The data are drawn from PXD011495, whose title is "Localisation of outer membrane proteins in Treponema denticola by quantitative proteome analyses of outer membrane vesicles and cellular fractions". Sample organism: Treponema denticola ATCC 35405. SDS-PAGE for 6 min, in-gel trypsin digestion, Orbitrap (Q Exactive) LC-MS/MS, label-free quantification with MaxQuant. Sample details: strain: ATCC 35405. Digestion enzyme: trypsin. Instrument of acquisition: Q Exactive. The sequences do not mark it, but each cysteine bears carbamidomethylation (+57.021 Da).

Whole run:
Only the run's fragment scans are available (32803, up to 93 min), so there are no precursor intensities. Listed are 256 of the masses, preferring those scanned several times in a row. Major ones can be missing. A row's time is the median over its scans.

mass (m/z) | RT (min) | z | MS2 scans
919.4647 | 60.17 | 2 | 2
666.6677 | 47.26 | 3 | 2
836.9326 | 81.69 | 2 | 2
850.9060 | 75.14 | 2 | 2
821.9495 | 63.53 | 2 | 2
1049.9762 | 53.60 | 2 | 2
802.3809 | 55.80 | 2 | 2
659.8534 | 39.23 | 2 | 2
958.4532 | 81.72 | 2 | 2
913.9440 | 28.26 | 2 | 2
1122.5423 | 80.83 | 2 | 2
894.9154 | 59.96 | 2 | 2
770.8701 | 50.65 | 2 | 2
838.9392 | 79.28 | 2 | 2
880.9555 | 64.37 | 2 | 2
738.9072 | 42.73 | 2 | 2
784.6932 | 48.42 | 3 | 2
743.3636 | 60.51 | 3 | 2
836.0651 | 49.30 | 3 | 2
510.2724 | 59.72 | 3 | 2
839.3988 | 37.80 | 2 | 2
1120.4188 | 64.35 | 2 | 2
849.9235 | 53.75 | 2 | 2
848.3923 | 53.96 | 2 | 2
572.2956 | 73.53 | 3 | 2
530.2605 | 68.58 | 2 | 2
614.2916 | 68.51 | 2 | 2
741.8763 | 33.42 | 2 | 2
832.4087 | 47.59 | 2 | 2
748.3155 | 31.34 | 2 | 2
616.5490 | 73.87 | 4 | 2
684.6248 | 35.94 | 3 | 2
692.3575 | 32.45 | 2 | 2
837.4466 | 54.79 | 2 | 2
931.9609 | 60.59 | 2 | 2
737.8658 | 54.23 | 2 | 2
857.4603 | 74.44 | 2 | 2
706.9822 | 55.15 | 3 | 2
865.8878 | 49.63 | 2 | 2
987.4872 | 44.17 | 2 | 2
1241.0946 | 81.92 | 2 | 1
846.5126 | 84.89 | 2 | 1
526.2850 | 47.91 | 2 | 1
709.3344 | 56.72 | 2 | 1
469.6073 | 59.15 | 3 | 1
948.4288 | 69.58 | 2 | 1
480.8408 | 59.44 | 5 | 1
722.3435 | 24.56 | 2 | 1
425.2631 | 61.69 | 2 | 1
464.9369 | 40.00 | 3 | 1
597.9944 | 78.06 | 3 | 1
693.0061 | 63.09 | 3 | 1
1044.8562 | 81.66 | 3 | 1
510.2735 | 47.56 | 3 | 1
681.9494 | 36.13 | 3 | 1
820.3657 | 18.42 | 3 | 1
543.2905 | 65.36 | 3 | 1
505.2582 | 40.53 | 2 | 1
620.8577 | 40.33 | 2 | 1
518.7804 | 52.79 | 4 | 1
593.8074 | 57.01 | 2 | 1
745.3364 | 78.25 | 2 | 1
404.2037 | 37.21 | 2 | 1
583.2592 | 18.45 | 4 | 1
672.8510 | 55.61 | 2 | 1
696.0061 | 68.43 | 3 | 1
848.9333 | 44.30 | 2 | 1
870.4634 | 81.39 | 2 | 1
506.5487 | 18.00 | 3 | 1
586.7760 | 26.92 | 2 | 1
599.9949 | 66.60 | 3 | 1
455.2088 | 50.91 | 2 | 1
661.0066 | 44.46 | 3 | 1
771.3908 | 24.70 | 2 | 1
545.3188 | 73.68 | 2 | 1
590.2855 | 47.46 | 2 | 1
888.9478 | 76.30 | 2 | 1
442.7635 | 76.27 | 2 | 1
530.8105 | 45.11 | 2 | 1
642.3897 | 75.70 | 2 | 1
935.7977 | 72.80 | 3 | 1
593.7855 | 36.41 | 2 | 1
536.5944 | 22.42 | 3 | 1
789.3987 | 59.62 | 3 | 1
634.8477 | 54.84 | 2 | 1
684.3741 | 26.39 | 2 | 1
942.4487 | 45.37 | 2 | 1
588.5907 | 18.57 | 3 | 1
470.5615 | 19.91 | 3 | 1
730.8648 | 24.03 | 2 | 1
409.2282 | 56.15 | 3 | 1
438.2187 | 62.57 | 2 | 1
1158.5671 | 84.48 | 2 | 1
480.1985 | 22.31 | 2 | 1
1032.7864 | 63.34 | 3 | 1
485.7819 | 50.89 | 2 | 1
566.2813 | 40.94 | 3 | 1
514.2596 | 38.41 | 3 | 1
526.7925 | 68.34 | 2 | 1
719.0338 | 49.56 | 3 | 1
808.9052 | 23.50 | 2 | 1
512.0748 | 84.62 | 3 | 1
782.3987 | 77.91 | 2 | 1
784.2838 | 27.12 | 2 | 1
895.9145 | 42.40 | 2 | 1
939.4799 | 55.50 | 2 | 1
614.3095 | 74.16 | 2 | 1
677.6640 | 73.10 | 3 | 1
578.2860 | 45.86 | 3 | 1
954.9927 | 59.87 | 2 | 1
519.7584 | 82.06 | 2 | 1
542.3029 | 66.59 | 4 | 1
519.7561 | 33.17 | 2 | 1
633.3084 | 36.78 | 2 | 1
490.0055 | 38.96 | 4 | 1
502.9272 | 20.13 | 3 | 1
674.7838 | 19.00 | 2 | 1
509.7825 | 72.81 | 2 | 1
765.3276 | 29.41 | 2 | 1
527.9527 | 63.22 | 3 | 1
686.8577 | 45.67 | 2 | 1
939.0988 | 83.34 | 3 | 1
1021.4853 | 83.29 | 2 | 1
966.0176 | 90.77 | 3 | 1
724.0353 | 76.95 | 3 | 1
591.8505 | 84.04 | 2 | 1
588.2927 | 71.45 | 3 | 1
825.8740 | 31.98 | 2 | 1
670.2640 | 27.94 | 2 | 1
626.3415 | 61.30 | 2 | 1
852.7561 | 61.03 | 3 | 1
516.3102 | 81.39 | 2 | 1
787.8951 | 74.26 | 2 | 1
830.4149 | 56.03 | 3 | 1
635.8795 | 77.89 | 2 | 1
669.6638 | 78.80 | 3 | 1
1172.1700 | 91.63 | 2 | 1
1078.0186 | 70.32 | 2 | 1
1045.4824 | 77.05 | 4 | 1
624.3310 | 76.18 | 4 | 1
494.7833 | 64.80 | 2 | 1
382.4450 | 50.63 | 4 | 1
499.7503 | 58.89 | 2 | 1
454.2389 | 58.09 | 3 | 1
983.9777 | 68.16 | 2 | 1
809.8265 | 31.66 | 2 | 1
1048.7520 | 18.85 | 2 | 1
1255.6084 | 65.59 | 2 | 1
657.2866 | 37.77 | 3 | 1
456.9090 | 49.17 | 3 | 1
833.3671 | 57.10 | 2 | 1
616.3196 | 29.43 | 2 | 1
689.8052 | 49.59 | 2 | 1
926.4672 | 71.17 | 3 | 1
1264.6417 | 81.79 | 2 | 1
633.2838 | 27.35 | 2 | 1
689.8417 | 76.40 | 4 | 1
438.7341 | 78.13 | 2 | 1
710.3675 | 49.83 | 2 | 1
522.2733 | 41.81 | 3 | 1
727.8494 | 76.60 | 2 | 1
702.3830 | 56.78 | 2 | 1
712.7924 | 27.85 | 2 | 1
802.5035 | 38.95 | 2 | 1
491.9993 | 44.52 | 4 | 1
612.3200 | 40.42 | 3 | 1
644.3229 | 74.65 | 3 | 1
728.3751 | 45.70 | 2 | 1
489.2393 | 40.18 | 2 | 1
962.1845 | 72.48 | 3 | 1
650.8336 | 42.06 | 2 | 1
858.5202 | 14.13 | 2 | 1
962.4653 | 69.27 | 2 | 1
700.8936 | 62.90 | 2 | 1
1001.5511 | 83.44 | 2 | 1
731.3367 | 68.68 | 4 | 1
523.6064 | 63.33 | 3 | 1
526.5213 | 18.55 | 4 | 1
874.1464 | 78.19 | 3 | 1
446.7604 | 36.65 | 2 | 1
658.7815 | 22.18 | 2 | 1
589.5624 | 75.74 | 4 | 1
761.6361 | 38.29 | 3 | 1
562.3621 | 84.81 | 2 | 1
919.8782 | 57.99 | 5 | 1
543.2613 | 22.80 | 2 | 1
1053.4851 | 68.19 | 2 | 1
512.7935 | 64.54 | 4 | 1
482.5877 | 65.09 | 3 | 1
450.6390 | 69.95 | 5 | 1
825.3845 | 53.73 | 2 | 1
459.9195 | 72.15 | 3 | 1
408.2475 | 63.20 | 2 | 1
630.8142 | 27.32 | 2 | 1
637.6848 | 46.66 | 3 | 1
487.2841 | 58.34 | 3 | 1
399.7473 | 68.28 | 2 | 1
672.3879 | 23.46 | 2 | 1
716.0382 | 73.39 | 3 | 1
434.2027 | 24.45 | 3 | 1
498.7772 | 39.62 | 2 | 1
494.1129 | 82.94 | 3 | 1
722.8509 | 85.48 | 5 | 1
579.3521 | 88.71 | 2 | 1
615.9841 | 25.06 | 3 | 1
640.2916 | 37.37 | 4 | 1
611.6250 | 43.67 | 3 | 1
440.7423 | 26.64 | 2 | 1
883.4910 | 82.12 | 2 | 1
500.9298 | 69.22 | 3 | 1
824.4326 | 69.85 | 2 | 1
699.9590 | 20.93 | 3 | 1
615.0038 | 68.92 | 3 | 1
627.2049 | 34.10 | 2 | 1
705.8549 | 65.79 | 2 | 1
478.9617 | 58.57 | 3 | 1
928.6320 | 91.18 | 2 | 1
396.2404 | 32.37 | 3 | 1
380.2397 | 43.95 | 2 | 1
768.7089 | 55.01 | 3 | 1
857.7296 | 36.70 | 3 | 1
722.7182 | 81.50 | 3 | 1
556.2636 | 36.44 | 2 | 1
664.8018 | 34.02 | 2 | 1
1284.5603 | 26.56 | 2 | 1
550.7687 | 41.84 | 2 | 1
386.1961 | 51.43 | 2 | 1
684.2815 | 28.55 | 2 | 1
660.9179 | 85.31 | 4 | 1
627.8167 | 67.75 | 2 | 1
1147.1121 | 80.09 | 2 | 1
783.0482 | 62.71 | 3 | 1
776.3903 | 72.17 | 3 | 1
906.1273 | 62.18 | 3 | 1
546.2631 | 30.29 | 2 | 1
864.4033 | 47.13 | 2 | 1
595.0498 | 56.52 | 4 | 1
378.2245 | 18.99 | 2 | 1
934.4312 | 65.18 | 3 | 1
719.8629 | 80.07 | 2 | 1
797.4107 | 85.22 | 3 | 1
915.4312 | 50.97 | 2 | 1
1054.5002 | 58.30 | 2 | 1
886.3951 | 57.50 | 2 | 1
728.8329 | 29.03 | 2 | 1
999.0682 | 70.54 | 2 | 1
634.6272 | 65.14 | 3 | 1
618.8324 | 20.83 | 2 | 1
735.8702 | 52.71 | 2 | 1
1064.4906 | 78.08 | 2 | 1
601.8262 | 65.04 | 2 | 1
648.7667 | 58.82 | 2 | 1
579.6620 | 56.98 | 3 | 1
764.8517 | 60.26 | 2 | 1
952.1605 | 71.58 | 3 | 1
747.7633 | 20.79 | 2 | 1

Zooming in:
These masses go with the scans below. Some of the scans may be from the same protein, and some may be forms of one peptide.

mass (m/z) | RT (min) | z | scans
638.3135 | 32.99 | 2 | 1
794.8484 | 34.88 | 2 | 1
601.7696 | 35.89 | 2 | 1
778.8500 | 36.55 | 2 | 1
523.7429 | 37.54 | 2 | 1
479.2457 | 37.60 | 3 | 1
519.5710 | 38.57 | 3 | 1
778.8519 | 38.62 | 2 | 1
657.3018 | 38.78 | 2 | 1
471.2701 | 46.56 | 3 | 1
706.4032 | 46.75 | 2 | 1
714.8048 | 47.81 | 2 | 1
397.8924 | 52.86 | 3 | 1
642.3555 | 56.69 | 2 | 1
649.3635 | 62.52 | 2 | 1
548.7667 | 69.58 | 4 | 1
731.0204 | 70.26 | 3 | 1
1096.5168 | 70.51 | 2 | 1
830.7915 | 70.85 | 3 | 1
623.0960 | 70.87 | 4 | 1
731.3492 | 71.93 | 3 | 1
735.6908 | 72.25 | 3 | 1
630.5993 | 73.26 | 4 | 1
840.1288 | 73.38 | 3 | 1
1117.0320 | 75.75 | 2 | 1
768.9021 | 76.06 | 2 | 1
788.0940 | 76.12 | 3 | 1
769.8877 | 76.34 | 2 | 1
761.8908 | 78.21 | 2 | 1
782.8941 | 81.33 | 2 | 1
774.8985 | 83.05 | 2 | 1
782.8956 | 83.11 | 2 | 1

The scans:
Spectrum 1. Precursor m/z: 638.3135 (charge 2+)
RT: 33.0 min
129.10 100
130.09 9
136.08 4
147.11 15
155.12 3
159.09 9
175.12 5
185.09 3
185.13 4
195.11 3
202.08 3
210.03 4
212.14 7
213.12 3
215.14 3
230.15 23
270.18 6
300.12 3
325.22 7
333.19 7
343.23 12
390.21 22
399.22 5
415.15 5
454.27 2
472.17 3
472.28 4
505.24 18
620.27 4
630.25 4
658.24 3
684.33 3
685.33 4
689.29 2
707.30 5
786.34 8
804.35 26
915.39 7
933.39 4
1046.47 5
Peptide candidates:
  TKIEPSDDGWK (prob. 99%)
From: UPF0033 domain-containing protein (TDE_2466, Q73JR8)
Interpreted peaks: 147.11 -> y1, 333.19 -> y2, 390.21 -> y3, 505.24 -> y4, 620.27 -> y5, 707.30 -> y6, 804.35 -> y7, 933.39 -> y8, 1046.47 -> y9, 230.15 -> b2, 343.23 -> b3, 472.28 -> b4, 129.10 -> y1-H2O, 130.09 -> y1-NH3, 689.29 -> y6-H2O, 786.34 -> y7-H2O, 915.39 -> y8-H2O, 212.14 -> b2-H2O, 213.12 -> b2-NH3, 325.22 -> b3-H2O, 454.27 -> b4-H2O, 185.09 -> internal PS, 300.12 -> internal PSD, 415.15 -> internal PSDD, 472.17 -> internal PSDDG, 658.24 -> internal PSDDGW, 159.09 -> imm. W

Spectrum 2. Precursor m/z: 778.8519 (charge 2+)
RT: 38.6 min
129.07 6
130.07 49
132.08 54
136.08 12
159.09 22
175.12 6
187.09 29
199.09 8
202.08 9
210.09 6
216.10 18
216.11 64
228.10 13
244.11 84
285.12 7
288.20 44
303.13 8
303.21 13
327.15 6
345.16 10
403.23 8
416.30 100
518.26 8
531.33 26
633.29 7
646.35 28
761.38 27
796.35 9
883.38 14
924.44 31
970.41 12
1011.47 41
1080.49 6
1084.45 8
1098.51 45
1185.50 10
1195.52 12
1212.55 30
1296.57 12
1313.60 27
Peptide candidates:
  GWTNSSYDDDIRK (prob. 99%)
From: Peptide ABC transporter, peptide-binding protein OppA (oppA, Q73NT1)
Interpreted peaks: 303.21 -> y2, 416.30 -> y3, 531.33 -> y4, 646.35 -> y5, 761.38 -> y6, 924.44 -> y7, 1011.47 -> y8, 1098.51 -> y9, 1212.55 -> y10, 1313.60 -> y11, 244.11 -> b2, 345.16 -> b3, 1080.49 -> y9-H2O, 1195.52 -> y10-NH3, 1296.57 -> y11-NH3, 327.15 -> b3-H2O, 216.11 -> a2, 202.08 -> internal NS, 216.10 -> internal TN, 285.12 -> internal TNS-H2O, 303.13 -> internal TNS, 136.08 -> imm. Y, 159.09 -> imm. W

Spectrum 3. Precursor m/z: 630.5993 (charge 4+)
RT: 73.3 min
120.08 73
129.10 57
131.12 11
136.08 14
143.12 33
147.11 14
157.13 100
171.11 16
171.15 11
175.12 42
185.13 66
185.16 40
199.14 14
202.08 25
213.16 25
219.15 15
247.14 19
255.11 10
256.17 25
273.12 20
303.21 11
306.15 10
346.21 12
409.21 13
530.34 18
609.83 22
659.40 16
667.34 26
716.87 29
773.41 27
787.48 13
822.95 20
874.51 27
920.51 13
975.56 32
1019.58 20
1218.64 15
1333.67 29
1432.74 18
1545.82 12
Peptide candidates:
  ALAVNSAFVVLVDNETSKENIKR via the M+2 peak (prob. 98%)
From: UPF0033 domain-containing protein (TDE_2466, Q73JR8)
Interpreted peaks: 175.12 -> y1, 303.21 -> y2, 530.34 -> y4, 787.48 -> y6, 874.51 -> y7, 975.56 -> y8, 1218.64 -> y10, 609.83 -> y10++, 1333.67 -> y11, 667.34 -> y11++, 1432.74 -> y12, 716.87 -> y12++, 1545.82 -> y13, 773.41 -> y13++, 822.95 -> y14++, 185.13 -> b2, 256.17 -> b3, 157.13 -> a2, 143.12 -> internal AV-CO, 171.11 -> internal AV, 171.15 -> internal VV-CO, 185.16 -> internal VL-CO, 199.14 -> internal VV, 202.08 -> internal NS, 213.16 -> internal VL, 219.15 -> internal FV-CO, 247.14 -> internal FV, 255.11 -> internal NSA-H2O, 273.12 -> internal NSA, 306.15 -> internal SAF, 346.21 -> internal FVV, 120.08 -> imm. F

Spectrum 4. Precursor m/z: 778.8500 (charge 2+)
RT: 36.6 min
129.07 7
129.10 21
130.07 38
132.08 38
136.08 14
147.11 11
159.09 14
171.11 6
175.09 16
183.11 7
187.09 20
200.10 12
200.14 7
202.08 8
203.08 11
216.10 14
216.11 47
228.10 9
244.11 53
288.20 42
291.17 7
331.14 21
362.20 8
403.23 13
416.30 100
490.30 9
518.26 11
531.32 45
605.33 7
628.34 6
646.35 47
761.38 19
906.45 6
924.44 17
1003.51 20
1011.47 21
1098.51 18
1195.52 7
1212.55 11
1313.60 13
Same precursor as scan 2, but 2 min earlier. Shared peaks include that scan's y4, y5, y6, y7, y8, y9, y10 and y11.
Peptide candidates:
  GWTNSSYDDDIRK (prob. 99%)
From: Peptide ABC transporter, peptide-binding protein OppA (oppA, Q73NT1)
Interpreted peaks: 147.11 -> y1, 416.30 -> y3, 531.32 -> y4, 646.35 -> y5, 761.38 -> y6, 924.44 -> y7, 1011.47 -> y8, 1098.51 -> y9, 1212.55 -> y10, 1313.60 -> y11, 244.11 -> b2, 129.10 -> y1-H2O, 628.34 -> y5-H2O, 1195.52 -> y10-NH3, 216.11 -> a2, 202.08 -> internal NS, 216.10 -> internal TN, 136.08 -> imm. Y, 159.09 -> imm. W

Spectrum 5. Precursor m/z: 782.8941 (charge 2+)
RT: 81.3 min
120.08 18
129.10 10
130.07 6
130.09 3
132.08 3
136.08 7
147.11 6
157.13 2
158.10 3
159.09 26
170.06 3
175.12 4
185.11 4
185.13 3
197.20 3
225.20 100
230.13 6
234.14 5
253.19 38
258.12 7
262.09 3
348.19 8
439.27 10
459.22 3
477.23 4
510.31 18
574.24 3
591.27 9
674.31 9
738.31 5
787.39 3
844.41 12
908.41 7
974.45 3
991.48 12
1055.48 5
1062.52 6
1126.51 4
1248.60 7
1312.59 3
Peptide candidates:
  [Delta:H(2)C(2)]-LIWAFGLM[Oxidation]NENSK (prob. 90%)
From: Peptide ABC transporter, peptide-binding protein OppA (oppA, Q73NT1)
Interpreted peaks: 147.11 -> y1, 234.14 -> y2, 348.19 -> y3, 477.23 -> y4, 591.27 -> y5, 738.31 -> y6, 908.41 -> y8, 1055.48 -> y9, 1126.51 -> y10, 1312.59 -> y11, 253.19 -> b2, 439.27 -> b3, 510.31 -> b4, 129.10 -> y1-H2O, 130.09 -> y1-NH3, 459.22 -> y4-H2O, 574.24 -> y5-NH3, 674.31 -> y6-CH4SO, 787.39 -> y7-CH4SO, 844.41 -> y8-CH4SO, 991.48 -> y9-CH4SO, 1062.52 -> y10-CH4SO, 1248.60 -> y11-CH4SO, 225.20 -> a2, 230.13 -> internal WA-CO, 258.12 -> internal WA, 262.09 -> internal M[Oxidation]N, 120.08 -> imm. F, 159.09 -> imm. W

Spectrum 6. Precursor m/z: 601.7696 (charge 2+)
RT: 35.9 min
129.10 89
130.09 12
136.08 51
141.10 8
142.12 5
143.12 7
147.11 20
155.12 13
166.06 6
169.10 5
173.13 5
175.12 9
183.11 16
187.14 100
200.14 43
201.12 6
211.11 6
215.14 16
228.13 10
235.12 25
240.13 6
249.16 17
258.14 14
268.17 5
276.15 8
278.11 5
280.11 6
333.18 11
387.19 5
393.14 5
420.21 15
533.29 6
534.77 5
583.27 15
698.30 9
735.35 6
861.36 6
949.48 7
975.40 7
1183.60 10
Peptide candidates:
  NLNYDYSGEK (prob. 99%)
From: Hydrolase, alpha/beta fold family (TDE_0343, Q73QV0)
Interpreted peaks: 147.11 -> y1, 276.15 -> y2, 333.18 -> y3, 420.21 -> y4, 583.27 -> y5, 698.30 -> y6, 861.36 -> y7, 975.40 -> y8, 228.13 -> b2, 129.10 -> y1-H2O, 130.09 -> y1-NH3, 258.14 -> y2-H2O, 211.11 -> b2-NH3, 200.14 -> a2, 393.14 -> internal NYD, 136.08 -> imm. Y
Probable second peptide in the scan: TLYLKPHTLSDKEEK/3 at m/z 601.33, with 215.14 -> b2, 533.29 -> y4, 735.35 -> y6, 949.48 -> y8, 1183.60 -> y10

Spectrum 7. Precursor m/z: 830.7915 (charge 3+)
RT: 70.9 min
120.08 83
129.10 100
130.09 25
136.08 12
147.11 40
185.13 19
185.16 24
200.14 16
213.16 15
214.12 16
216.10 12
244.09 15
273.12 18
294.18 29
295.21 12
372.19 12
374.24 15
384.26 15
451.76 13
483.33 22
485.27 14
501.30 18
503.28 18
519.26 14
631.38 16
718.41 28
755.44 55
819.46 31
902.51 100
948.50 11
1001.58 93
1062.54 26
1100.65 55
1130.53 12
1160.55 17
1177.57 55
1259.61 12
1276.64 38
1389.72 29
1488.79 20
Peptide candidates:
  KALAVNSAFVVLVDNETSKENIK via the M+1 peak (prob. 99%)
From: UPF0033 domain-containing protein (TDE_2466, Q73JR8)
Interpreted peaks: 147.11 -> y1, 374.24 -> y3, 503.28 -> y4, 631.38 -> y5, 718.41 -> y6, 819.46 -> y7, 948.50 -> y8, 1062.54 -> y9, 1177.57 -> y10, 1276.64 -> y11, 1389.72 -> y12, 1488.79 -> y13, 200.14 -> b2, 384.26 -> b4, 483.33 -> b5, 755.44 -> b8, 902.51 -> b9, 451.76 -> b9++, 1001.58 -> b10, 501.30 -> b10++, 1100.65 -> b11, 129.10 -> y1-H2O, 130.09 -> y1-NH3, 485.27 -> y4-H2O, 1160.55 -> y10-NH3, 1259.61 -> y11-NH3, 295.21 -> b3-H2O, 185.13 -> internal AL, 185.16 -> internal VL-CO, 213.16 -> internal VL, 214.12 -> internal VN, 216.10 -> internal NE-CO, 244.09 -> internal NE, 273.12 -> internal NSA, 372.19 -> internal KEN, 120.08 -> imm. F

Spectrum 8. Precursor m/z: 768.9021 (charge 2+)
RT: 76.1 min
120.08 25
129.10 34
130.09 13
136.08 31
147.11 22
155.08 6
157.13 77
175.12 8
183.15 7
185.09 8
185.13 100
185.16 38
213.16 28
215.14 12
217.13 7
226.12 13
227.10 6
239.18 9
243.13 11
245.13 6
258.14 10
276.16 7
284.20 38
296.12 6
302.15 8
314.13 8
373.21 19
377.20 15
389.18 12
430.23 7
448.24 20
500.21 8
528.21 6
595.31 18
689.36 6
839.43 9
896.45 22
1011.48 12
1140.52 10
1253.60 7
Peptide candidates:
  AIVLEDGPFFATEK (prob. 99%)
From: Hydrolase, alpha/beta fold family (TDE_0343, Q73QV0)
Interpreted peaks: 147.11 -> y1, 276.16 -> y2, 377.20 -> y3, 448.24 -> y4, 595.31 -> y5, 839.43 -> y7, 896.45 -> y8, 1011.48 -> y9, 1140.52 -> y10, 1253.60 -> y11, 185.13 -> b2, 284.20 -> b3, 129.10 -> y1-H2O, 130.09 -> y1-NH3, 258.14 -> y2-H2O, 430.23 -> y4-H2O, 157.13 -> a2, 155.08 -> internal GP, 185.16 -> internal IV-CO, 213.16 -> internal IV, 215.14 -> internal LE-CO, 217.13 -> internal PF-CO, 243.13 -> internal LE, 245.13 -> internal PF, 302.15 -> internal GPF, 120.08 -> imm. F

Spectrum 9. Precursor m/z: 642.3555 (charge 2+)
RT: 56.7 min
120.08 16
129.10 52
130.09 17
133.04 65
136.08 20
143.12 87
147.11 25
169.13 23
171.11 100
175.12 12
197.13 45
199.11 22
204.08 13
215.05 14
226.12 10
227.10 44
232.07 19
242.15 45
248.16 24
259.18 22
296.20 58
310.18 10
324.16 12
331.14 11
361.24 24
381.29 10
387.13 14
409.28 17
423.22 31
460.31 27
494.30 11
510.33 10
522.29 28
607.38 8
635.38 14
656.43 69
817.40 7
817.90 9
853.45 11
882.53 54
Peptide candidates:
  GLACPEPVVLTK (prob. 99%)
From: UPF0033 domain-containing protein (TDE_2466, Q73JR8)
Interpreted peaks: 147.11 -> y1, 248.16 -> y2, 361.24 -> y3, 460.31 -> y4, 656.43 -> y6, 882.53 -> y8, 171.11 -> b2, 242.15 -> b3, 129.10 -> y1-H2O, 130.09 -> y1-NH3, 143.12 -> a2, 169.13 -> internal PV-CO, 197.13 -> internal PV, 199.11 -> internal PE-CO, 204.08 -> internal AC-CO, 227.10 -> internal PE, 232.07 -> internal AC, 296.20 -> internal PVV, 324.16 -> internal PEP, 387.13 -> internal CPE, 409.28 -> internal PVVL, 423.22 -> internal PEPV, 510.33 -> internal PVVLT, 522.29 -> internal PEPVV, 635.38 -> internal PEPVVL, 133.04 -> imm. C(cam)

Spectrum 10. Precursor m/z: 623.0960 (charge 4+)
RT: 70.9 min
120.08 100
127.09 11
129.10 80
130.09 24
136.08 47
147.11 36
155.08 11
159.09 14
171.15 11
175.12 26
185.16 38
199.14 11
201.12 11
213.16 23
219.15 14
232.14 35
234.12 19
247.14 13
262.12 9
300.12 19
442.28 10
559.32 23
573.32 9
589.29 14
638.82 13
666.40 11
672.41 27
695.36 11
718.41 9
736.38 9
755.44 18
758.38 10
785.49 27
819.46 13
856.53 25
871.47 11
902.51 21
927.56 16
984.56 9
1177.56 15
Peptide candidates:
  KALAVNSAFVVLVDNETSKENIK (prob. 90%)
From: UPF0033 domain-containing protein (TDE_2466, Q73JR8)
Interpreted peaks: 147.11 -> y1, 718.41 -> y6, 819.46 -> y7, 1177.56 -> y10, 589.29 -> y10++, 638.82 -> y11++, 695.36 -> y12++, 755.44 -> b8, 902.51 -> b9, 129.10 -> y1-H2O, 130.09 -> y1-NH3, 736.38 -> y13-NH3++, 666.40 -> b7-H2O, 984.56 -> b10-NH3, 120.08 -> imm. F

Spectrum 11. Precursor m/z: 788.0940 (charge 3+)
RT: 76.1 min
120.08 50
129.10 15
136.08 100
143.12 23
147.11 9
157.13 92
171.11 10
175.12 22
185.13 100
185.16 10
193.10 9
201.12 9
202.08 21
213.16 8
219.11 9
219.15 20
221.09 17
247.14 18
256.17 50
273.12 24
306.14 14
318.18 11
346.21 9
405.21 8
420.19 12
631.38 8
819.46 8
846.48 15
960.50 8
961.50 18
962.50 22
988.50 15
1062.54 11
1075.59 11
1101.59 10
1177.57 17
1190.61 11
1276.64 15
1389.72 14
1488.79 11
Peptide candidates:
  ALAVNSAFVVLVDNETSKENIK via the M+1 peak (prob. 90%)
From: UPF0033 domain-containing protein (TDE_2466, Q73JR8)
Interpreted peaks: 147.11 -> y1, 819.46 -> y7, 1062.54 -> y9, 1177.57 -> y10, 1276.64 -> y11, 1389.72 -> y12, 1488.79 -> y13, 185.13 -> b2, 256.17 -> b3, 129.10 -> y1-H2O, 157.13 -> a2, 143.12 -> internal AV-CO, 171.11 -> internal AV, 185.16 -> internal VL-CO, 202.08 -> internal NS, 213.16 -> internal VL, 219.11 -> internal AF, 219.15 -> internal FV-CO, 247.14 -> internal FV, 273.12 -> internal NSA, 306.14 -> internal SAF, 318.18 -> internal AFV, 346.21 -> internal FVV, 405.21 -> internal SAFV, 420.19 -> internal NSAF, 120.08 -> imm. F

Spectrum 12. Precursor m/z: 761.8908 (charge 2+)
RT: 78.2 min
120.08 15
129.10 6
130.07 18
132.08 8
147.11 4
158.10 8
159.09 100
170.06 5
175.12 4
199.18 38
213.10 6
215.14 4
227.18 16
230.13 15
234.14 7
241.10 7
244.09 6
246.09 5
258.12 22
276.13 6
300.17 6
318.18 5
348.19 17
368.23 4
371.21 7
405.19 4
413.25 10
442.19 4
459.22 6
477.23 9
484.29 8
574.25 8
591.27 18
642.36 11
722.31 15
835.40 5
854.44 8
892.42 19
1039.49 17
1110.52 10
Against scan 5, this peptide measures about 42.01 Da lighter. Shared peaks include that scan's y1, y2, y3, y4 and y5.
Peptide candidates:
  LIWAFGLMNENSK (prob. 99%)
From: Peptide ABC transporter, peptide-binding protein OppA (oppA, Q73NT1)
Interpreted peaks: 147.11 -> y1, 234.14 -> y2, 348.19 -> y3, 477.23 -> y4, 591.27 -> y5, 722.31 -> y6, 835.40 -> y7, 892.42 -> y8, 1039.49 -> y9, 1110.52 -> y10, 227.18 -> b2, 413.25 -> b3, 484.29 -> b4, 129.10 -> y1-H2O, 459.22 -> y4-H2O, 574.25 -> y5-NH3, 199.18 -> a2, 230.13 -> internal WA-CO, 244.09 -> internal NE, 246.09 -> internal MN, 258.12 -> internal WA, 276.13 -> internal AFG, 300.17 -> internal IW, 318.18 -> internal FGL, 371.21 -> internal IWA, 405.19 -> internal WAF, 120.08 -> imm. F, 159.09 -> imm. W

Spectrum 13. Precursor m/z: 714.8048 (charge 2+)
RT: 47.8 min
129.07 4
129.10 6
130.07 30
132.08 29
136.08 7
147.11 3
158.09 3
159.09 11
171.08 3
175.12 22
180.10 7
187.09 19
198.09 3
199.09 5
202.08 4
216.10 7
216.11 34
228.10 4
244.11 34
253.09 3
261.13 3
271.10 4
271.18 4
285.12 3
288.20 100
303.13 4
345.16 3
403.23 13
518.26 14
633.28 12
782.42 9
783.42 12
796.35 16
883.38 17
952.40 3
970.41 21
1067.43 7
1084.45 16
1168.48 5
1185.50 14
Relative to scan 4, this peptide measures about 128.09 Da lighter. Shared peaks include scan 4's b2. Moved by the same mass: that scan's y3 to 288.20 (y2 here), y4 to 403.23 (y3 here), y5 to 518.26 (y4 here), y6 to 633.28 (y5 here), y7 to 796.35 (y6 here).
Peptide candidates:
  GWTNSSYDDDIR (prob. 99%)
From: Peptide ABC transporter, peptide-binding protein OppA (oppA, Q73NT1)
Interpreted peaks: 175.12 -> y1, 288.20 -> y2, 403.23 -> y3, 518.26 -> y4, 633.28 -> y5, 796.35 -> y6, 883.38 -> y7, 970.41 -> y8, 1084.45 -> y9, 1185.50 -> y10, 244.11 -> b2, 345.16 -> b3, 158.09 -> y1-NH3, 271.18 -> y2-NH3, 952.40 -> y8-H2O, 1067.43 -> y9-NH3, 1168.48 -> y10-NH3, 216.11 -> a2, 198.09 -> internal TN-H2O, 202.08 -> internal NS, 216.10 -> internal TN, 285.12 -> internal TNS-H2O, 303.13 -> internal TNS, 136.08 -> imm. Y, 159.09 -> imm. W

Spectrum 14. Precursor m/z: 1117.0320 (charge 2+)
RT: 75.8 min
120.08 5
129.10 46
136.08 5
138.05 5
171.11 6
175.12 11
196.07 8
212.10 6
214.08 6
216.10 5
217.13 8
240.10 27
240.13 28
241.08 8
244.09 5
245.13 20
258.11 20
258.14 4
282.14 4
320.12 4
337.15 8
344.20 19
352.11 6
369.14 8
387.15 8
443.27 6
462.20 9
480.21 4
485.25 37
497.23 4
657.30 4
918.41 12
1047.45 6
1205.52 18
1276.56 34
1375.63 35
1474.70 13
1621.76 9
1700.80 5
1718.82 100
Peptide candidates:
  [Acetyl]-TNEKPFVVASAEFNGDFYR (prob. 85%)
From: Peptide ABC transporter, peptide-binding protein OppA (oppA, Q73NT1)
Interpreted peaks: 175.12 -> y1, 485.25 -> y3, 657.30 -> y5, 918.41 -> y7, 1047.45 -> y8, 1205.52 -> y10, 1276.56 -> y11, 1375.63 -> y12, 1474.70 -> y13, 1621.76 -> y14, 1718.82 -> y15, 258.11 -> b2, 387.15 -> b3, 1700.80 -> y15-H2O, 240.10 -> b2-H2O, 241.08 -> b2-NH3, 369.14 -> b3-H2O, 497.23 -> b4-H2O, 171.11 -> internal VA, 216.10 -> internal NE-CO, 217.13 -> internal PF-CO, 240.13 -> internal EK-H2O, 244.09 -> internal NE, 245.13 -> internal PF, 258.14 -> internal EK, 320.12 -> internal GDF, 344.20 -> internal PFV, 443.27 -> internal PFVV, 462.20 -> internal AEFN, 120.08 -> imm. F, 136.08 -> imm. Y

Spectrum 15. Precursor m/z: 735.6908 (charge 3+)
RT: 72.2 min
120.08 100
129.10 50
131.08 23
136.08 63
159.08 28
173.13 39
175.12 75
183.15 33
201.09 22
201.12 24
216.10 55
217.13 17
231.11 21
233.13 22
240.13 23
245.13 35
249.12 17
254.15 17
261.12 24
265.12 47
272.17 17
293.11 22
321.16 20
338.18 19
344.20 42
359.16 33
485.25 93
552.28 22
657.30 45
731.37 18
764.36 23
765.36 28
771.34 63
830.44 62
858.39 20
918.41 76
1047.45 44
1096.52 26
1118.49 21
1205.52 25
Compared with scan 14, the neutral mass is about 28.00 Da lighter. The peaks in common include that scan's y1, y3, y5, y7, y8 and y10. Shifted by that mass: that scan's b3 to 359.16.
Peptide candidates:
  TNE[Methyl]KPFVVASAEFNGDFYR (prob. 90%)
From: Peptide ABC transporter, peptide-binding protein OppA (oppA, Q73NT1)
Interpreted peaks: 175.12 -> y1, 338.18 -> y2, 485.25 -> y3, 657.30 -> y5, 771.34 -> y6, 918.41 -> y7, 1047.45 -> y8, 1118.49 -> y9, 1205.52 -> y10, 216.10 -> b2, 359.16 -> b3, 731.37 -> b6, 830.44 -> b7, 321.16 -> y2-NH3, 131.08 -> internal AS-CO, 159.08 -> internal AS, 201.09 -> internal AE, 217.13 -> internal PF-CO, 245.13 -> internal PF, 344.20 -> internal PFV, 120.08 -> imm. F, 136.08 -> imm. Y

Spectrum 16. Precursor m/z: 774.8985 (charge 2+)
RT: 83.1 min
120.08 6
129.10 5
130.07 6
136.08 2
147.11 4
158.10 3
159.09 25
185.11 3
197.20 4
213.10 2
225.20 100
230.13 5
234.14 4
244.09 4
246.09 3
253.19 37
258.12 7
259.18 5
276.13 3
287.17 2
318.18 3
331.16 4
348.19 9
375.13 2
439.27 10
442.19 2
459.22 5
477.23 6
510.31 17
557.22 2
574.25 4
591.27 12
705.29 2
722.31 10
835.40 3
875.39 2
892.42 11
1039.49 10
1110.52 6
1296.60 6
Relative to scan 5, the neutral mass is about 15.99 Da lighter. The peaks in common include scan 5's b2, b3, b4, y1, y2, y3, y4 and y5. Moved by the same mass: that scan's y6 to 722.31, y8 to 892.42, y9 to 1039.49, y10 to 1110.52, y11 to 1296.60.
Peptide candidates:
  [Delta:H(2)C(2)]-LIWAFGLMNENSK (prob. 90%)
From: Peptide ABC transporter, peptide-binding protein OppA (oppA, Q73NT1)
Interpreted peaks: 147.11 -> y1, 234.14 -> y2, 348.19 -> y3, 477.23 -> y4, 591.27 -> y5, 722.31 -> y6, 835.40 -> y7, 892.42 -> y8, 1039.49 -> y9, 1110.52 -> y10, 1296.60 -> y11, 253.19 -> b2, 439.27 -> b3, 510.31 -> b4, 129.10 -> y1-H2O, 331.16 -> y3-NH3, 459.22 -> y4-H2O, 574.25 -> y5-NH3, 705.29 -> y6-NH3, 875.39 -> y8-NH3, 225.20 -> a2, 230.13 -> internal WA-CO, 244.09 -> internal NE, 246.09 -> internal MN, 258.12 -> internal WA, 276.13 -> internal AFG, 318.18 -> internal FGL, 375.13 -> internal MNE, 120.08 -> imm. F, 159.09 -> imm. W

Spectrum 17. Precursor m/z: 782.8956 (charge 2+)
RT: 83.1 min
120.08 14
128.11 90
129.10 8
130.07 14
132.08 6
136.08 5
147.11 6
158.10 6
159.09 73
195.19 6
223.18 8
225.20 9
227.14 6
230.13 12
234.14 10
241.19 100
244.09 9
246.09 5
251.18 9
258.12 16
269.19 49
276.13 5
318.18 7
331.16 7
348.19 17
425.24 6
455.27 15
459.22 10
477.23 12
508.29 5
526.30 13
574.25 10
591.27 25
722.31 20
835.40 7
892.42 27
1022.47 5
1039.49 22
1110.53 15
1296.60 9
Against scan 12, the neutral mass is about 42.01 Da heavier. Shared peaks include that scan's y3, y4, y5, y6, y7, y8, y9 and y10. Moved by the same mass: scan 12's b2 to 269.19, b3 to 455.27, b4 to 526.30.
Peptide candidates:
  [Acetyl]-LIWAFGLMNENSK (prob. 85%)
From: Peptide ABC transporter, peptide-binding protein OppA (oppA, Q73NT1)
Interpreted peaks: 147.11 -> y1, 234.14 -> y2, 348.19 -> y3, 477.23 -> y4, 591.27 -> y5, 722.31 -> y6, 835.40 -> y7, 892.42 -> y8, 1039.49 -> y9, 1110.53 -> y10, 1296.60 -> y11, 269.19 -> b2, 455.27 -> b3, 526.30 -> b4, 129.10 -> y1-H2O, 331.16 -> y3-NH3, 459.22 -> y4-H2O, 574.25 -> y5-NH3, 1022.47 -> y9-NH3, 251.18 -> b2-H2O, 508.29 -> b4-H2O, 128.11 -> a1, 241.19 -> a2, 230.13 -> internal WA-CO, 244.09 -> internal NE, 246.09 -> internal MN, 258.12 -> internal WA, 276.13 -> internal AFG, 318.18 -> internal FGL, 120.08 -> imm. F, 159.09 -> imm. W

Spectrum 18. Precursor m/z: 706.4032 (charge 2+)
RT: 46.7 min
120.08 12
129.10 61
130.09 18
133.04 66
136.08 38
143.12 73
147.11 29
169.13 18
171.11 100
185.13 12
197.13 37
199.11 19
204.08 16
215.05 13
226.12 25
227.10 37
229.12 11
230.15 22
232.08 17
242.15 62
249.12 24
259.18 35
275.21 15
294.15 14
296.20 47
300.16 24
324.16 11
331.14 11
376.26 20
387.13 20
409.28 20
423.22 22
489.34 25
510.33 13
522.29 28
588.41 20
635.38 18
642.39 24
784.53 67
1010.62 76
Against scan 9, the neutral mass is about 128.10 Da heavier. The peaks in common include scan 9's b2, b3 and y1. Shifted by that mass: that scan's y2 to 376.26 (y3 here), y3 to 489.34 (y4 here), y4 to 588.41 (y5 here), y6 to 784.53 (y7 here), y8 to 1010.62 (y9 here).
Peptide candidates:
  GLACPEPVVLTKK (prob. 99%)
From: UPF0033 domain-containing protein (TDE_2466, Q73JR8)
Interpreted peaks: 147.11 -> y1, 275.21 -> y2, 376.26 -> y3, 489.34 -> y4, 588.41 -> y5, 784.53 -> y7, 1010.62 -> y9, 171.11 -> b2, 242.15 -> b3, 129.10 -> y1-H2O, 130.09 -> y1-NH3, 143.12 -> a2, 169.13 -> internal PV-CO, 185.13 -> internal LA, 197.13 -> internal PV, 199.11 -> internal PE-CO, 204.08 -> internal AC-CO, 227.10 -> internal PE, 230.15 -> internal TK, 232.08 -> internal AC, 296.20 -> internal PVV, 324.16 -> internal PEP, 387.13 -> internal CPE, 409.28 -> internal PVVL, 423.22 -> internal PEPV, 510.33 -> internal PVVLT, 522.29 -> internal PEPVV, 635.38 -> internal PEPVVL, 133.04 -> imm. C(cam)

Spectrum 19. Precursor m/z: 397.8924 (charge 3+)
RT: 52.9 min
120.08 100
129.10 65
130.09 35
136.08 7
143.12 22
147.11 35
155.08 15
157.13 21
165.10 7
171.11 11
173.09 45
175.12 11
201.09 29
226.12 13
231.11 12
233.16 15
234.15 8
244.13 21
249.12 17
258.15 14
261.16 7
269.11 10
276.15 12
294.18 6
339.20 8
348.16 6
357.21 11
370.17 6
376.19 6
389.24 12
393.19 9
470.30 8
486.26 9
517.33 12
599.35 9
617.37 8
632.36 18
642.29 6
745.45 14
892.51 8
Peptide candidates:
  VAEFLDKIEK (prob. 99%)
From: Hydrolase, alpha/beta fold family (TDE_0343, Q73QV0)
Interpreted peaks: 147.11 -> y1, 276.15 -> y2, 389.24 -> y3, 517.33 -> y4, 632.36 -> y5, 745.45 -> y6, 892.51 -> y7, 171.11 -> b2, 129.10 -> y1-H2O, 130.09 -> y1-NH3, 258.15 -> y2-H2O, 143.12 -> a2, 173.09 -> internal AE-CO, 201.09 -> internal AE, 233.16 -> internal FL-CO, 244.13 -> internal DK, 261.16 -> internal FL, 348.16 -> internal AEF, 357.21 -> internal LDK, 376.19 -> internal FLD, 470.30 -> internal LDKI, 486.26 -> internal DKIE, 120.08 -> imm. F

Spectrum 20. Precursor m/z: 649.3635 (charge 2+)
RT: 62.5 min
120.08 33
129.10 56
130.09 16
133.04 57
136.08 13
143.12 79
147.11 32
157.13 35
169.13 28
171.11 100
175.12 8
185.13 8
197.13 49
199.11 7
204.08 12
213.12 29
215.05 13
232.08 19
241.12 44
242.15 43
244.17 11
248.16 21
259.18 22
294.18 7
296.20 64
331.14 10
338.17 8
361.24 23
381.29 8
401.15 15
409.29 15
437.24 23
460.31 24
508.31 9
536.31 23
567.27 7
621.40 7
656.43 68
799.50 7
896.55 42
Against scan 9, the neutral mass is about 14.02 Da heavier. Shared peaks include scan 9's b2, b3, y1, y2, y3, y4 and y6. Shifted by that mass: scan 9's y8 to 896.55.
Peptide candidates:
  GLACPE[Methyl]PVVLTK (prob. 90%)
From: UPF0033 domain-containing protein (TDE_2466, Q73JR8)
Interpreted peaks: 147.11 -> y1, 248.16 -> y2, 361.24 -> y3, 460.31 -> y4, 656.43 -> y6, 799.50 -> y7, 896.55 -> y8, 171.11 -> b2, 242.15 -> b3, 129.10 -> y1-H2O, 130.09 -> y1-NH3, 143.12 -> a2, 157.13 -> internal LA-CO, 169.13 -> internal PV-CO, 185.13 -> internal LA, 197.13 -> internal PV, 204.08 -> internal AC-CO, 213.12 -> internal PE[Methyl]-CO, 232.08 -> internal AC, 241.12 -> internal PE[Methyl], 296.20 -> internal PVV, 338.17 -> internal PE[Methyl]P, 401.15 -> internal CPE[Methyl], 437.24 -> internal PE[Methyl]PV, 536.31 -> internal PE[Methyl]PVV, 133.04 -> imm. C(cam)

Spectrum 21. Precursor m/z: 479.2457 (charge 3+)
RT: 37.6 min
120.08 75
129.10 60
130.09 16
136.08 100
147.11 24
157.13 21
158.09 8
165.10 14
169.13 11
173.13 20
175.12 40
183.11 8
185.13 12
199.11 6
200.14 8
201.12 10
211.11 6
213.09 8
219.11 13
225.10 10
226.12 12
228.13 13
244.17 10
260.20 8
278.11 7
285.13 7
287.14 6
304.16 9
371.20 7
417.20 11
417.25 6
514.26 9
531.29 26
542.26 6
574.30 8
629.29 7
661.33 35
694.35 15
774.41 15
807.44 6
Peptide candidates:
  SSKNPDLYNIER (prob. 99%)
From: Hydrolase, alpha/beta fold family (TDE_0343, Q73QV0)
Interpreted peaks: 175.12 -> y1, 304.16 -> y2, 417.25 -> y3, 531.29 -> y4, 694.35 -> y5, 807.44 -> y6, 514.26 -> b5, 629.29 -> b6, 158.09 -> y1-NH3, 287.14 -> y2-NH3, 136.08 -> imm. Y

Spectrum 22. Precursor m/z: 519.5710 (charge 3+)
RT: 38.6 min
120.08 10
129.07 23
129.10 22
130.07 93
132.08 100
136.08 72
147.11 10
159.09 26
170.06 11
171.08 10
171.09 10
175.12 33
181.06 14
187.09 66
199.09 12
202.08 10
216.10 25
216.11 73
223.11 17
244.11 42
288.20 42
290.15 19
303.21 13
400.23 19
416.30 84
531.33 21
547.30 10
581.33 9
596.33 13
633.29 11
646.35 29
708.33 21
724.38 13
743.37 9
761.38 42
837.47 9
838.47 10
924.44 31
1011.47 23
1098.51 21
The same neutral mass as scan 2, at another charge and at about the same time. Shared peaks include that scan's y2, y3, y4, y5, y6, y7, y8 and y9.
Peptide candidates:
  GWTNSSYDDDIRK (prob. 99%)
From: Peptide ABC transporter, peptide-binding protein OppA (oppA, Q73NT1)
Interpreted peaks: 147.11 -> y1, 303.21 -> y2, 416.30 -> y3, 531.33 -> y4, 646.35 -> y5, 761.38 -> y6, 924.44 -> y7, 1011.47 -> y8, 1098.51 -> y9, 244.11 -> b2, 129.10 -> y1-H2O, 743.37 -> y6-H2O, 216.11 -> a2, 202.08 -> internal NS, 216.10 -> internal TN, 136.08 -> imm. Y, 159.09 -> imm. W

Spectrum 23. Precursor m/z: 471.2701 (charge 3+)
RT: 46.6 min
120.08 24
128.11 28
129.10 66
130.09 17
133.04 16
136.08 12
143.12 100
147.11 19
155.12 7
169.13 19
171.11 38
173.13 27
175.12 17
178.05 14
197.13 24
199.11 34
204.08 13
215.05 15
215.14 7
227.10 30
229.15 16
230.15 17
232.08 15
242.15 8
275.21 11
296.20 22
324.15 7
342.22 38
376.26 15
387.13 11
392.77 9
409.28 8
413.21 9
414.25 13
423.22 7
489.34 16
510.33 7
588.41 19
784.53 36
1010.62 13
The same neutral mass as scan 18, in a different charge state and at about the same time. Recurring here: scan 18's b3, y1, y2, y3, y4, y5, y7 and y9.
Peptide candidates:
  GLACPEPVVLTKK (prob. 99%)
From: UPF0033 domain-containing protein (TDE_2466, Q73JR8)
Interpreted peaks: 147.11 -> y1, 275.21 -> y2, 376.26 -> y3, 489.34 -> y4, 588.41 -> y5, 784.53 -> y7, 392.77 -> y7++, 1010.62 -> y9, 171.11 -> b2, 242.15 -> b3, 129.10 -> y1-H2O, 130.09 -> y1-NH3, 143.12 -> a2, 296.20 -> internal PVV, 324.15 -> internal PEP, 387.13 -> internal CPE, 409.28 -> internal PVVL, 423.22 -> internal PEPV, 510.33 -> internal PVVLT, 133.04 -> imm. C(cam)

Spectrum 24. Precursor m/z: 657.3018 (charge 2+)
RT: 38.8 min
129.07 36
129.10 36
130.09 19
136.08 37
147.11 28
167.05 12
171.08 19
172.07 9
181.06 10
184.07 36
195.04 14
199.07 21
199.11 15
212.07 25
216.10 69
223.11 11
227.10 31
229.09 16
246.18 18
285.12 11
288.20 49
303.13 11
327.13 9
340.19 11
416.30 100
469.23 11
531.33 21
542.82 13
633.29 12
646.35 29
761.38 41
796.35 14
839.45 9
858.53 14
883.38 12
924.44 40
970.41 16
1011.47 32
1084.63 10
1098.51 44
Against scan 4, the neutral mass is about 243.10 Da lighter. The peaks in common include that scan's y1, y3, y4, y5, y6, y7, y8 and y9.
Peptide candidates:
  TNSSYDDDIRK (prob. 99%)
From: Peptide ABC transporter, peptide-binding protein OppA (oppA, Q73NT1)
Interpreted peaks: 147.11 -> y1, 416.30 -> y3, 531.33 -> y4, 646.35 -> y5, 761.38 -> y6, 924.44 -> y7, 1011.47 -> y8, 1098.51 -> y9, 216.10 -> b2, 303.13 -> b3, 129.10 -> y1-H2O, 130.09 -> y1-NH3, 199.07 -> b2-NH3, 285.12 -> b3-H2O, 136.08 -> imm. Y

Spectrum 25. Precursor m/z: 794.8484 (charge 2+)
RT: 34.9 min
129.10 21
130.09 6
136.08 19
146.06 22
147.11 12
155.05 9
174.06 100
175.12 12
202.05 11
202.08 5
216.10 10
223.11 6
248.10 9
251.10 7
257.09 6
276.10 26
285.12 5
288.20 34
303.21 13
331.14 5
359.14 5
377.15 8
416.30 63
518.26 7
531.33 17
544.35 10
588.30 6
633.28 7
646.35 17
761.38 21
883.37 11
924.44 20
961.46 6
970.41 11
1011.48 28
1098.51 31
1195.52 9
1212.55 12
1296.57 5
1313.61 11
Against scan 22, the neutral mass is about 31.99 Da heavier. The peaks in common include that scan's y2, y3, y4, y5, y6, y7, y8 and y9. Moved by the same mass: that scan's b2 to 276.10.
Peptide candidates:
  GW[Dioxidation]TNSSYDDDIRK (prob. 90%)
From: Peptide ABC transporter, peptide-binding protein OppA (oppA, Q73NT1)
Interpreted peaks: 147.11 -> y1, 303.21 -> y2, 416.30 -> y3, 531.33 -> y4, 646.35 -> y5, 761.38 -> y6, 924.44 -> y7, 1011.48 -> y8, 1098.51 -> y9, 1212.55 -> y10, 1313.61 -> y11, 276.10 -> b2, 377.15 -> b3, 129.10 -> y1-H2O, 130.09 -> y1-NH3, 1195.52 -> y10-NH3, 1296.57 -> y11-NH3, 359.14 -> b3-H2O, 248.10 -> a2, 202.08 -> internal NS, 216.10 -> internal TN, 223.11 -> internal SY-CO, 251.10 -> internal SY, 136.08 -> imm. Y

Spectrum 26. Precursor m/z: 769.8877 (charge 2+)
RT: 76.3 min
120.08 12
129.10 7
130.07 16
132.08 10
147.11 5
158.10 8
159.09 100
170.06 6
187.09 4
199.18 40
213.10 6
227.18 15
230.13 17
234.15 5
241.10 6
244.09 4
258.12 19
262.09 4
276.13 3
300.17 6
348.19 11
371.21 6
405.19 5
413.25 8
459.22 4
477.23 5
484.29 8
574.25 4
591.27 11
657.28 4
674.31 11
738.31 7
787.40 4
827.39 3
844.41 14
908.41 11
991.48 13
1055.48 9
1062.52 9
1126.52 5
Compared with scan 12, the neutral mass is about 15.99 Da heavier. Recurring here: that scan's b2, b3, b4, y1, y2, y3, y4 and y5. Shifted by that mass: scan 12's y6 to 738.31, y8 to 908.41, y9 to 1055.48, y10 to 1126.52.
Peptide candidates:
  LIWAFGLM[Oxidation]NENSK (prob. 99%)
From: Peptide ABC transporter, peptide-binding protein OppA (oppA, Q73NT1)
Interpreted peaks: 147.11 -> y1, 234.15 -> y2, 348.19 -> y3, 477.23 -> y4, 591.27 -> y5, 738.31 -> y6, 908.41 -> y8, 1055.48 -> y9, 1126.52 -> y10, 227.18 -> b2, 413.25 -> b3, 484.29 -> b4, 129.10 -> y1-H2O, 459.22 -> y4-H2O, 574.25 -> y5-NH3, 674.31 -> y6-CH4SO, 787.40 -> y7-CH4SO, 844.41 -> y8-CH4SO, 991.48 -> y9-CH4SO, 1062.52 -> y10-CH4SO, 199.18 -> a2, 230.13 -> internal WA-CO, 244.09 -> internal NE, 258.12 -> internal WA, 262.09 -> internal M[Oxidation]N, 276.13 -> internal AFG, 300.17 -> internal IW, 371.21 -> internal IWA, 405.19 -> internal WAF, 120.08 -> imm. F, 159.09 -> imm. W

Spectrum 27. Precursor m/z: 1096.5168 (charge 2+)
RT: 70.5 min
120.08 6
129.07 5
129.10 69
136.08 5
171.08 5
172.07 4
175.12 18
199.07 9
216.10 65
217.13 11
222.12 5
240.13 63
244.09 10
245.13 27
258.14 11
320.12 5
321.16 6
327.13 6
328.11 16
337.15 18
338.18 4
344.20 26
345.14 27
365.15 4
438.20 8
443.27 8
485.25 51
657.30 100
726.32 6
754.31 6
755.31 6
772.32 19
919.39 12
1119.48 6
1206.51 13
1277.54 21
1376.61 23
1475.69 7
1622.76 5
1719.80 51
Relative to scan 15, the neutral mass is about 13.03 Da lighter. Recurring here: that scan's b2, y1, y2, y3 and y5.
Peptide candidates:
  TNEKPFVVASAEFN[Deamidated]GDFYR (prob. 99%)
From: Peptide ABC transporter, peptide-binding protein OppA (oppA, Q73NT1)
Interpreted peaks: 175.12 -> y1, 338.18 -> y2, 485.25 -> y3, 657.30 -> y5, 772.32 -> y6, 919.39 -> y7, 1119.48 -> y9, 1206.51 -> y10, 1277.54 -> y11, 1376.61 -> y12, 1475.69 -> y13, 1622.76 -> y14, 1719.80 -> y15, 216.10 -> b2, 345.14 -> b3, 321.16 -> y2-NH3, 754.31 -> y6-H2O, 755.31 -> y6-NH3, 199.07 -> b2-NH3, 327.13 -> b3-H2O, 328.11 -> b3-NH3, 217.13 -> internal PF-CO, 240.13 -> internal EK-H2O, 244.09 -> internal NE, 245.13 -> internal PF, 258.14 -> internal EK, 320.12 -> internal FN[Deamidated]G, 344.20 -> internal PFV, 443.27 -> internal PFVV, 120.08 -> imm. F, 136.08 -> imm. Y

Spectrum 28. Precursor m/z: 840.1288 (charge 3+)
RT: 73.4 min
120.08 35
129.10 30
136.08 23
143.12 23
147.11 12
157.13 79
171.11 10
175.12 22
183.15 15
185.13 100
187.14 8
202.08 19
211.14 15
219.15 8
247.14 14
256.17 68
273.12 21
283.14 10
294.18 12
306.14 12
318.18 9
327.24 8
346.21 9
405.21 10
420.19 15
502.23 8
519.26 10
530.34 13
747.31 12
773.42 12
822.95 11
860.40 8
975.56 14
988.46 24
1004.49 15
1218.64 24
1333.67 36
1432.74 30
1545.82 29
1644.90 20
Peptide candidates:
  ALAVNSAFVVLVDNETSKENIKR via the M+1 peak (prob. 90%)
From: UPF0033 domain-containing protein (TDE_2466, Q73JR8)
Interpreted peaks: 175.12 -> y1, 530.34 -> y4, 975.56 -> y8, 1218.64 -> y10, 1333.67 -> y11, 1432.74 -> y12, 1545.82 -> y13, 773.42 -> y13++, 1644.90 -> y14, 822.95 -> y14++, 185.13 -> b2, 256.17 -> b3, 157.13 -> a2, 143.12 -> internal AV-CO, 171.11 -> internal AV, 202.08 -> internal NS, 219.15 -> internal FV-CO, 247.14 -> internal FV, 273.12 -> internal NSA, 306.14 -> internal SAF, 318.18 -> internal AFV, 346.21 -> internal FVV, 405.21 -> internal SAFV, 420.19 -> internal NSAF, 120.08 -> imm. F

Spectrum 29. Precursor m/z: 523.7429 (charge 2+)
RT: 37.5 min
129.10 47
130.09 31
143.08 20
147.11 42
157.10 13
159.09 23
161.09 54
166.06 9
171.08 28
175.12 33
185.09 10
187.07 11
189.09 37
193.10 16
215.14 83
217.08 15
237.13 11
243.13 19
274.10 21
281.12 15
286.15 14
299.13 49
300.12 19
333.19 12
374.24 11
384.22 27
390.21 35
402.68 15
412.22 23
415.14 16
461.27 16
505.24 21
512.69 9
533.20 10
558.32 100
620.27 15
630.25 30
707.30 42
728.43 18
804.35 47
Relative to scan 1, this peptide measures about 229.14 Da lighter. The peaks in common include scan 1's y1, y2, y3, y4, y5, y6 and y7. Shifted by that mass: that scan's b4 to 243.13 (b2 here).
Peptide candidates:
  IEPSDDGWK (prob. 99%)
From: UPF0033 domain-containing protein (TDE_2466, Q73JR8)
Interpreted peaks: 147.11 -> y1, 333.19 -> y2, 390.21 -> y3, 505.24 -> y4, 620.27 -> y5, 707.30 -> y6, 804.35 -> y7, 402.68 -> y7++, 243.13 -> b2, 129.10 -> y1-H2O, 130.09 -> y1-NH3, 215.14 -> a2, 300.12 -> internal PSD, 415.14 -> internal PSDD, 159.09 -> imm. W

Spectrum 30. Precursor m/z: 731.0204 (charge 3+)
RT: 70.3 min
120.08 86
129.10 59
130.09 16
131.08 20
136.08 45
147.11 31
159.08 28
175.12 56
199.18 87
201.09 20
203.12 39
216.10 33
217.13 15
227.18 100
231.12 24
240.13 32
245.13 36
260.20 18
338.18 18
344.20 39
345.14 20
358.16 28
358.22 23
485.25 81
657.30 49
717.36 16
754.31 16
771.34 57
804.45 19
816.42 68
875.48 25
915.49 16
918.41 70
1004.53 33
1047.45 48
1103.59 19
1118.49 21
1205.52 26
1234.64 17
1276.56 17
Relative to scan 27, the neutral mass is about 0.98 Da lighter. The peaks in common include scan 27's b2, b3, y1, y2, y3 and y5. Moved by the same mass: that scan's y6 to 771.34, y7 to 918.41, y9 to 1118.49, y10 to 1205.52, y11 to 1276.56.
Peptide candidates:
  TNEKPFVVASAEFNGDFYR (prob. 99%)
From: Peptide ABC transporter, peptide-binding protein OppA (oppA, Q73NT1)
Interpreted peaks: 175.12 -> y1, 338.18 -> y2, 485.25 -> y3, 657.30 -> y5, 771.34 -> y6, 918.41 -> y7, 1047.45 -> y8, 1118.49 -> y9, 1205.52 -> y10, 1276.56 -> y11, 216.10 -> b2, 345.14 -> b3, 717.36 -> b6, 816.42 -> b7, 915.49 -> b8, 754.31 -> y6-NH3, 131.08 -> internal AS-CO, 159.08 -> internal AS, 201.09 -> internal AE, 217.13 -> internal PF-CO, 245.13 -> internal PF, 344.20 -> internal PFV, 120.08 -> imm. F, 136.08 -> imm. Y
Probable second peptide in the scan: LIMVEASSGIEAIK/2 at m/z 730.90, with 147.11 -> y1, 227.18 -> b2, 260.20 -> y2, 358.22 -> b3, 804.45 -> y8, 875.48 -> y9, 1004.53 -> y10, 1103.59 -> y11, 1234.64 -> y12

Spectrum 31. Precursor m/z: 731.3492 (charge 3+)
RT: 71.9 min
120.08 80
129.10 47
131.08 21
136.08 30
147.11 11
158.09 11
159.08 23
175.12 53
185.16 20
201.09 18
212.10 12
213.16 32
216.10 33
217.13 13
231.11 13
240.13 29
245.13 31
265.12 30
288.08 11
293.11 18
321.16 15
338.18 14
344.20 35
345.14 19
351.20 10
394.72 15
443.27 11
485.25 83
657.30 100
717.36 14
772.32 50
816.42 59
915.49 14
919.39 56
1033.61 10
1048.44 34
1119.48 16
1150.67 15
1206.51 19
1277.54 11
The same neutral mass as scan 27, in a different charge state. Recurring here: scan 27's y2, y3, y5, y6, y7, y9, y10 and y11.
Peptide candidates:
  TNEKPFVVASAEFN[Deamidated]GDFYR (prob. 99%)
From: Peptide ABC transporter, peptide-binding protein OppA (oppA, Q73NT1)
Interpreted peaks: 175.12 -> y1, 338.18 -> y2, 485.25 -> y3, 657.30 -> y5, 772.32 -> y6, 919.39 -> y7, 1048.44 -> y8, 1119.48 -> y9, 1206.51 -> y10, 1277.54 -> y11, 216.10 -> b2, 345.14 -> b3, 717.36 -> b6, 816.42 -> b7, 915.49 -> b8, 158.09 -> y1-NH3, 321.16 -> y2-NH3, 131.08 -> internal AS-CO, 159.08 -> internal AS, 201.09 -> internal AE, 217.13 -> internal PF-CO, 245.13 -> internal PF, 288.08 -> internal N[Deamidated]GD, 344.20 -> internal PFV, 120.08 -> imm. F, 136.08 -> imm. Y

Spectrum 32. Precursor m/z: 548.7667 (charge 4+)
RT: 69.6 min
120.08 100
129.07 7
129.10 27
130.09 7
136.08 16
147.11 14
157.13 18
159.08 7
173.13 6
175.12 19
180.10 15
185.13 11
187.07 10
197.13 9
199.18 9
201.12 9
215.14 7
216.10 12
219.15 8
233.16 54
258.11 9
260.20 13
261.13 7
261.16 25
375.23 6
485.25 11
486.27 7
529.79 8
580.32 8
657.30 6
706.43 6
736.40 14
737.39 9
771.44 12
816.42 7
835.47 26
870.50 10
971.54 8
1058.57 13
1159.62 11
Peptide candidates:
  TNEKPFVVASAEFNGDFYR via the M+1 peak (prob. 80%)
From: Peptide ABC transporter, peptide-binding protein OppA (oppA, Q73NT1), if the peptide is right
Interpreted peaks: 175.12 -> y1, 485.25 -> y3, 657.30 -> y5, 216.10 -> b2, 816.42 -> b7, 120.08 -> imm. F, 136.08 -> imm. Y

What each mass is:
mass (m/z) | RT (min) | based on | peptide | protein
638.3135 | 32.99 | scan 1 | TKIEPSDDGWK | UPF0033 domain-containing protein (Q73JR8)
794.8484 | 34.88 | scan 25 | GW[Dioxidation]TNSSYDDDIRK | oppA
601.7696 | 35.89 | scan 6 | NLNYDYSGEK | Hydrolase, alpha/beta fold family (Q73QV0)
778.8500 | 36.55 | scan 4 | GWTNSSYDDDIRK | oppA
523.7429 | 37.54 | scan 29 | IEPSDDGWK | UPF0033 domain-containing protein (Q73JR8)
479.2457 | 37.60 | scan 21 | SSKNPDLYNIER | Hydrolase, alpha/beta fold family (Q73QV0)
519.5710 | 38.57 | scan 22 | GWTNSSYDDDIRK | oppA
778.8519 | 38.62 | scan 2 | GWTNSSYDDDIRK | oppA
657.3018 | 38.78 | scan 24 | TNSSYDDDIRK | oppA
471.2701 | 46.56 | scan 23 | GLACPEPVVLTKK | UPF0033 domain-containing protein (Q73JR8)
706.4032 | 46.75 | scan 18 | GLACPEPVVLTKK | UPF0033 domain-containing protein (Q73JR8)
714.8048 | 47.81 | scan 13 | GWTNSSYDDDIR | oppA
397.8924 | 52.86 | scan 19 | VAEFLDKIEK | Hydrolase, alpha/beta fold family (Q73QV0)
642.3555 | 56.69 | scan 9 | GLACPEPVVLTK | UPF0033 domain-containing protein (Q73JR8)
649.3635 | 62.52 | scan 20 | GLACPE[Methyl]PVVLTK | UPF0033 domain-containing protein (Q73JR8)
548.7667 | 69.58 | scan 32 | TNEKPFVVASAEFNGDFYR via the M+1 peak (uncertain) | oppA, if the peptide is right
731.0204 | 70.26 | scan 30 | TNEKPFVVASAEFNGDFYR | oppA
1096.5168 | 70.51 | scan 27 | TNEKPFVVASAEFN[Deamidated]GDFYR | oppA
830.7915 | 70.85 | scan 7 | KALAVNSAFVVLVDNETSKENIK via the M+1 peak | UPF0033 domain-containing protein (Q73JR8)
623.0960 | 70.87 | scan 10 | KALAVNSAFVVLVDNETSKENIK | UPF0033 domain-containing protein (Q73JR8)
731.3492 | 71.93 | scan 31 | TNEKPFVVASAEFN[Deamidated]GDFYR | oppA
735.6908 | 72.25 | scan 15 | TNE[Methyl]KPFVVASAEFNGDFYR | oppA
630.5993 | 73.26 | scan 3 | ALAVNSAFVVLVDNETSKENIKR via the M+2 peak | UPF0033 domain-containing protein (Q73JR8)
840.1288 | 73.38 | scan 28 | ALAVNSAFVVLVDNETSKENIKR via the M+1 peak | UPF0033 domain-containing protein (Q73JR8)
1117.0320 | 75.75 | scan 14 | [Acetyl]-TNEKPFVVASAEFNGDFYR | oppA
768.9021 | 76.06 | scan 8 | AIVLEDGPFFATEK | Hydrolase, alpha/beta fold family (Q73QV0)
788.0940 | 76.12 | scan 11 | ALAVNSAFVVLVDNETSKENIK via the M+1 peak | UPF0033 domain-containing protein (Q73JR8)
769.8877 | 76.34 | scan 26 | LIWAFGLM[Oxidation]NENSK | oppA
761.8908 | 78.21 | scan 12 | LIWAFGLMNENSK | oppA
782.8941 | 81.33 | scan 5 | [Delta:H(2)C(2)]-LIWAFGLM[Oxidation]NENSK | oppA
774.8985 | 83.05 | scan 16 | [Delta:H(2)C(2)]-LIWAFGLMNENSK | oppA
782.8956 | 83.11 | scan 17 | [Acetyl]-LIWAFGLMNENSK | oppA

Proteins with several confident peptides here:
- Scans 1, 3, 7, 9, 10, 11, 18, 20, 23, 28 and 29: 7 peptides of UPF0033 domain-containing protein (TDE_2466, Q73JR8). These scans cover residues 10-45 and 54-64 of its 69 residues.
- Scans 2, 4, 5, 12, 13, 14, 15, 16, 17, 22, 24, 25, 26, 27, 30 and 31: 5 peptides of Peptide ABC transporter, peptide-binding protein OppA (oppA, Q73NT1). These scans cover residues 29-73 of its 591 residues. Scan 32 may belong here too.
- Scans 6, 8, 19 and 21: 4 peptides of Hydrolase, alpha/beta fold family (TDE_0343, Q73QV0). These scans cover residues 23-32, 105-116, 158-171 and 363-372 of its 372 residues.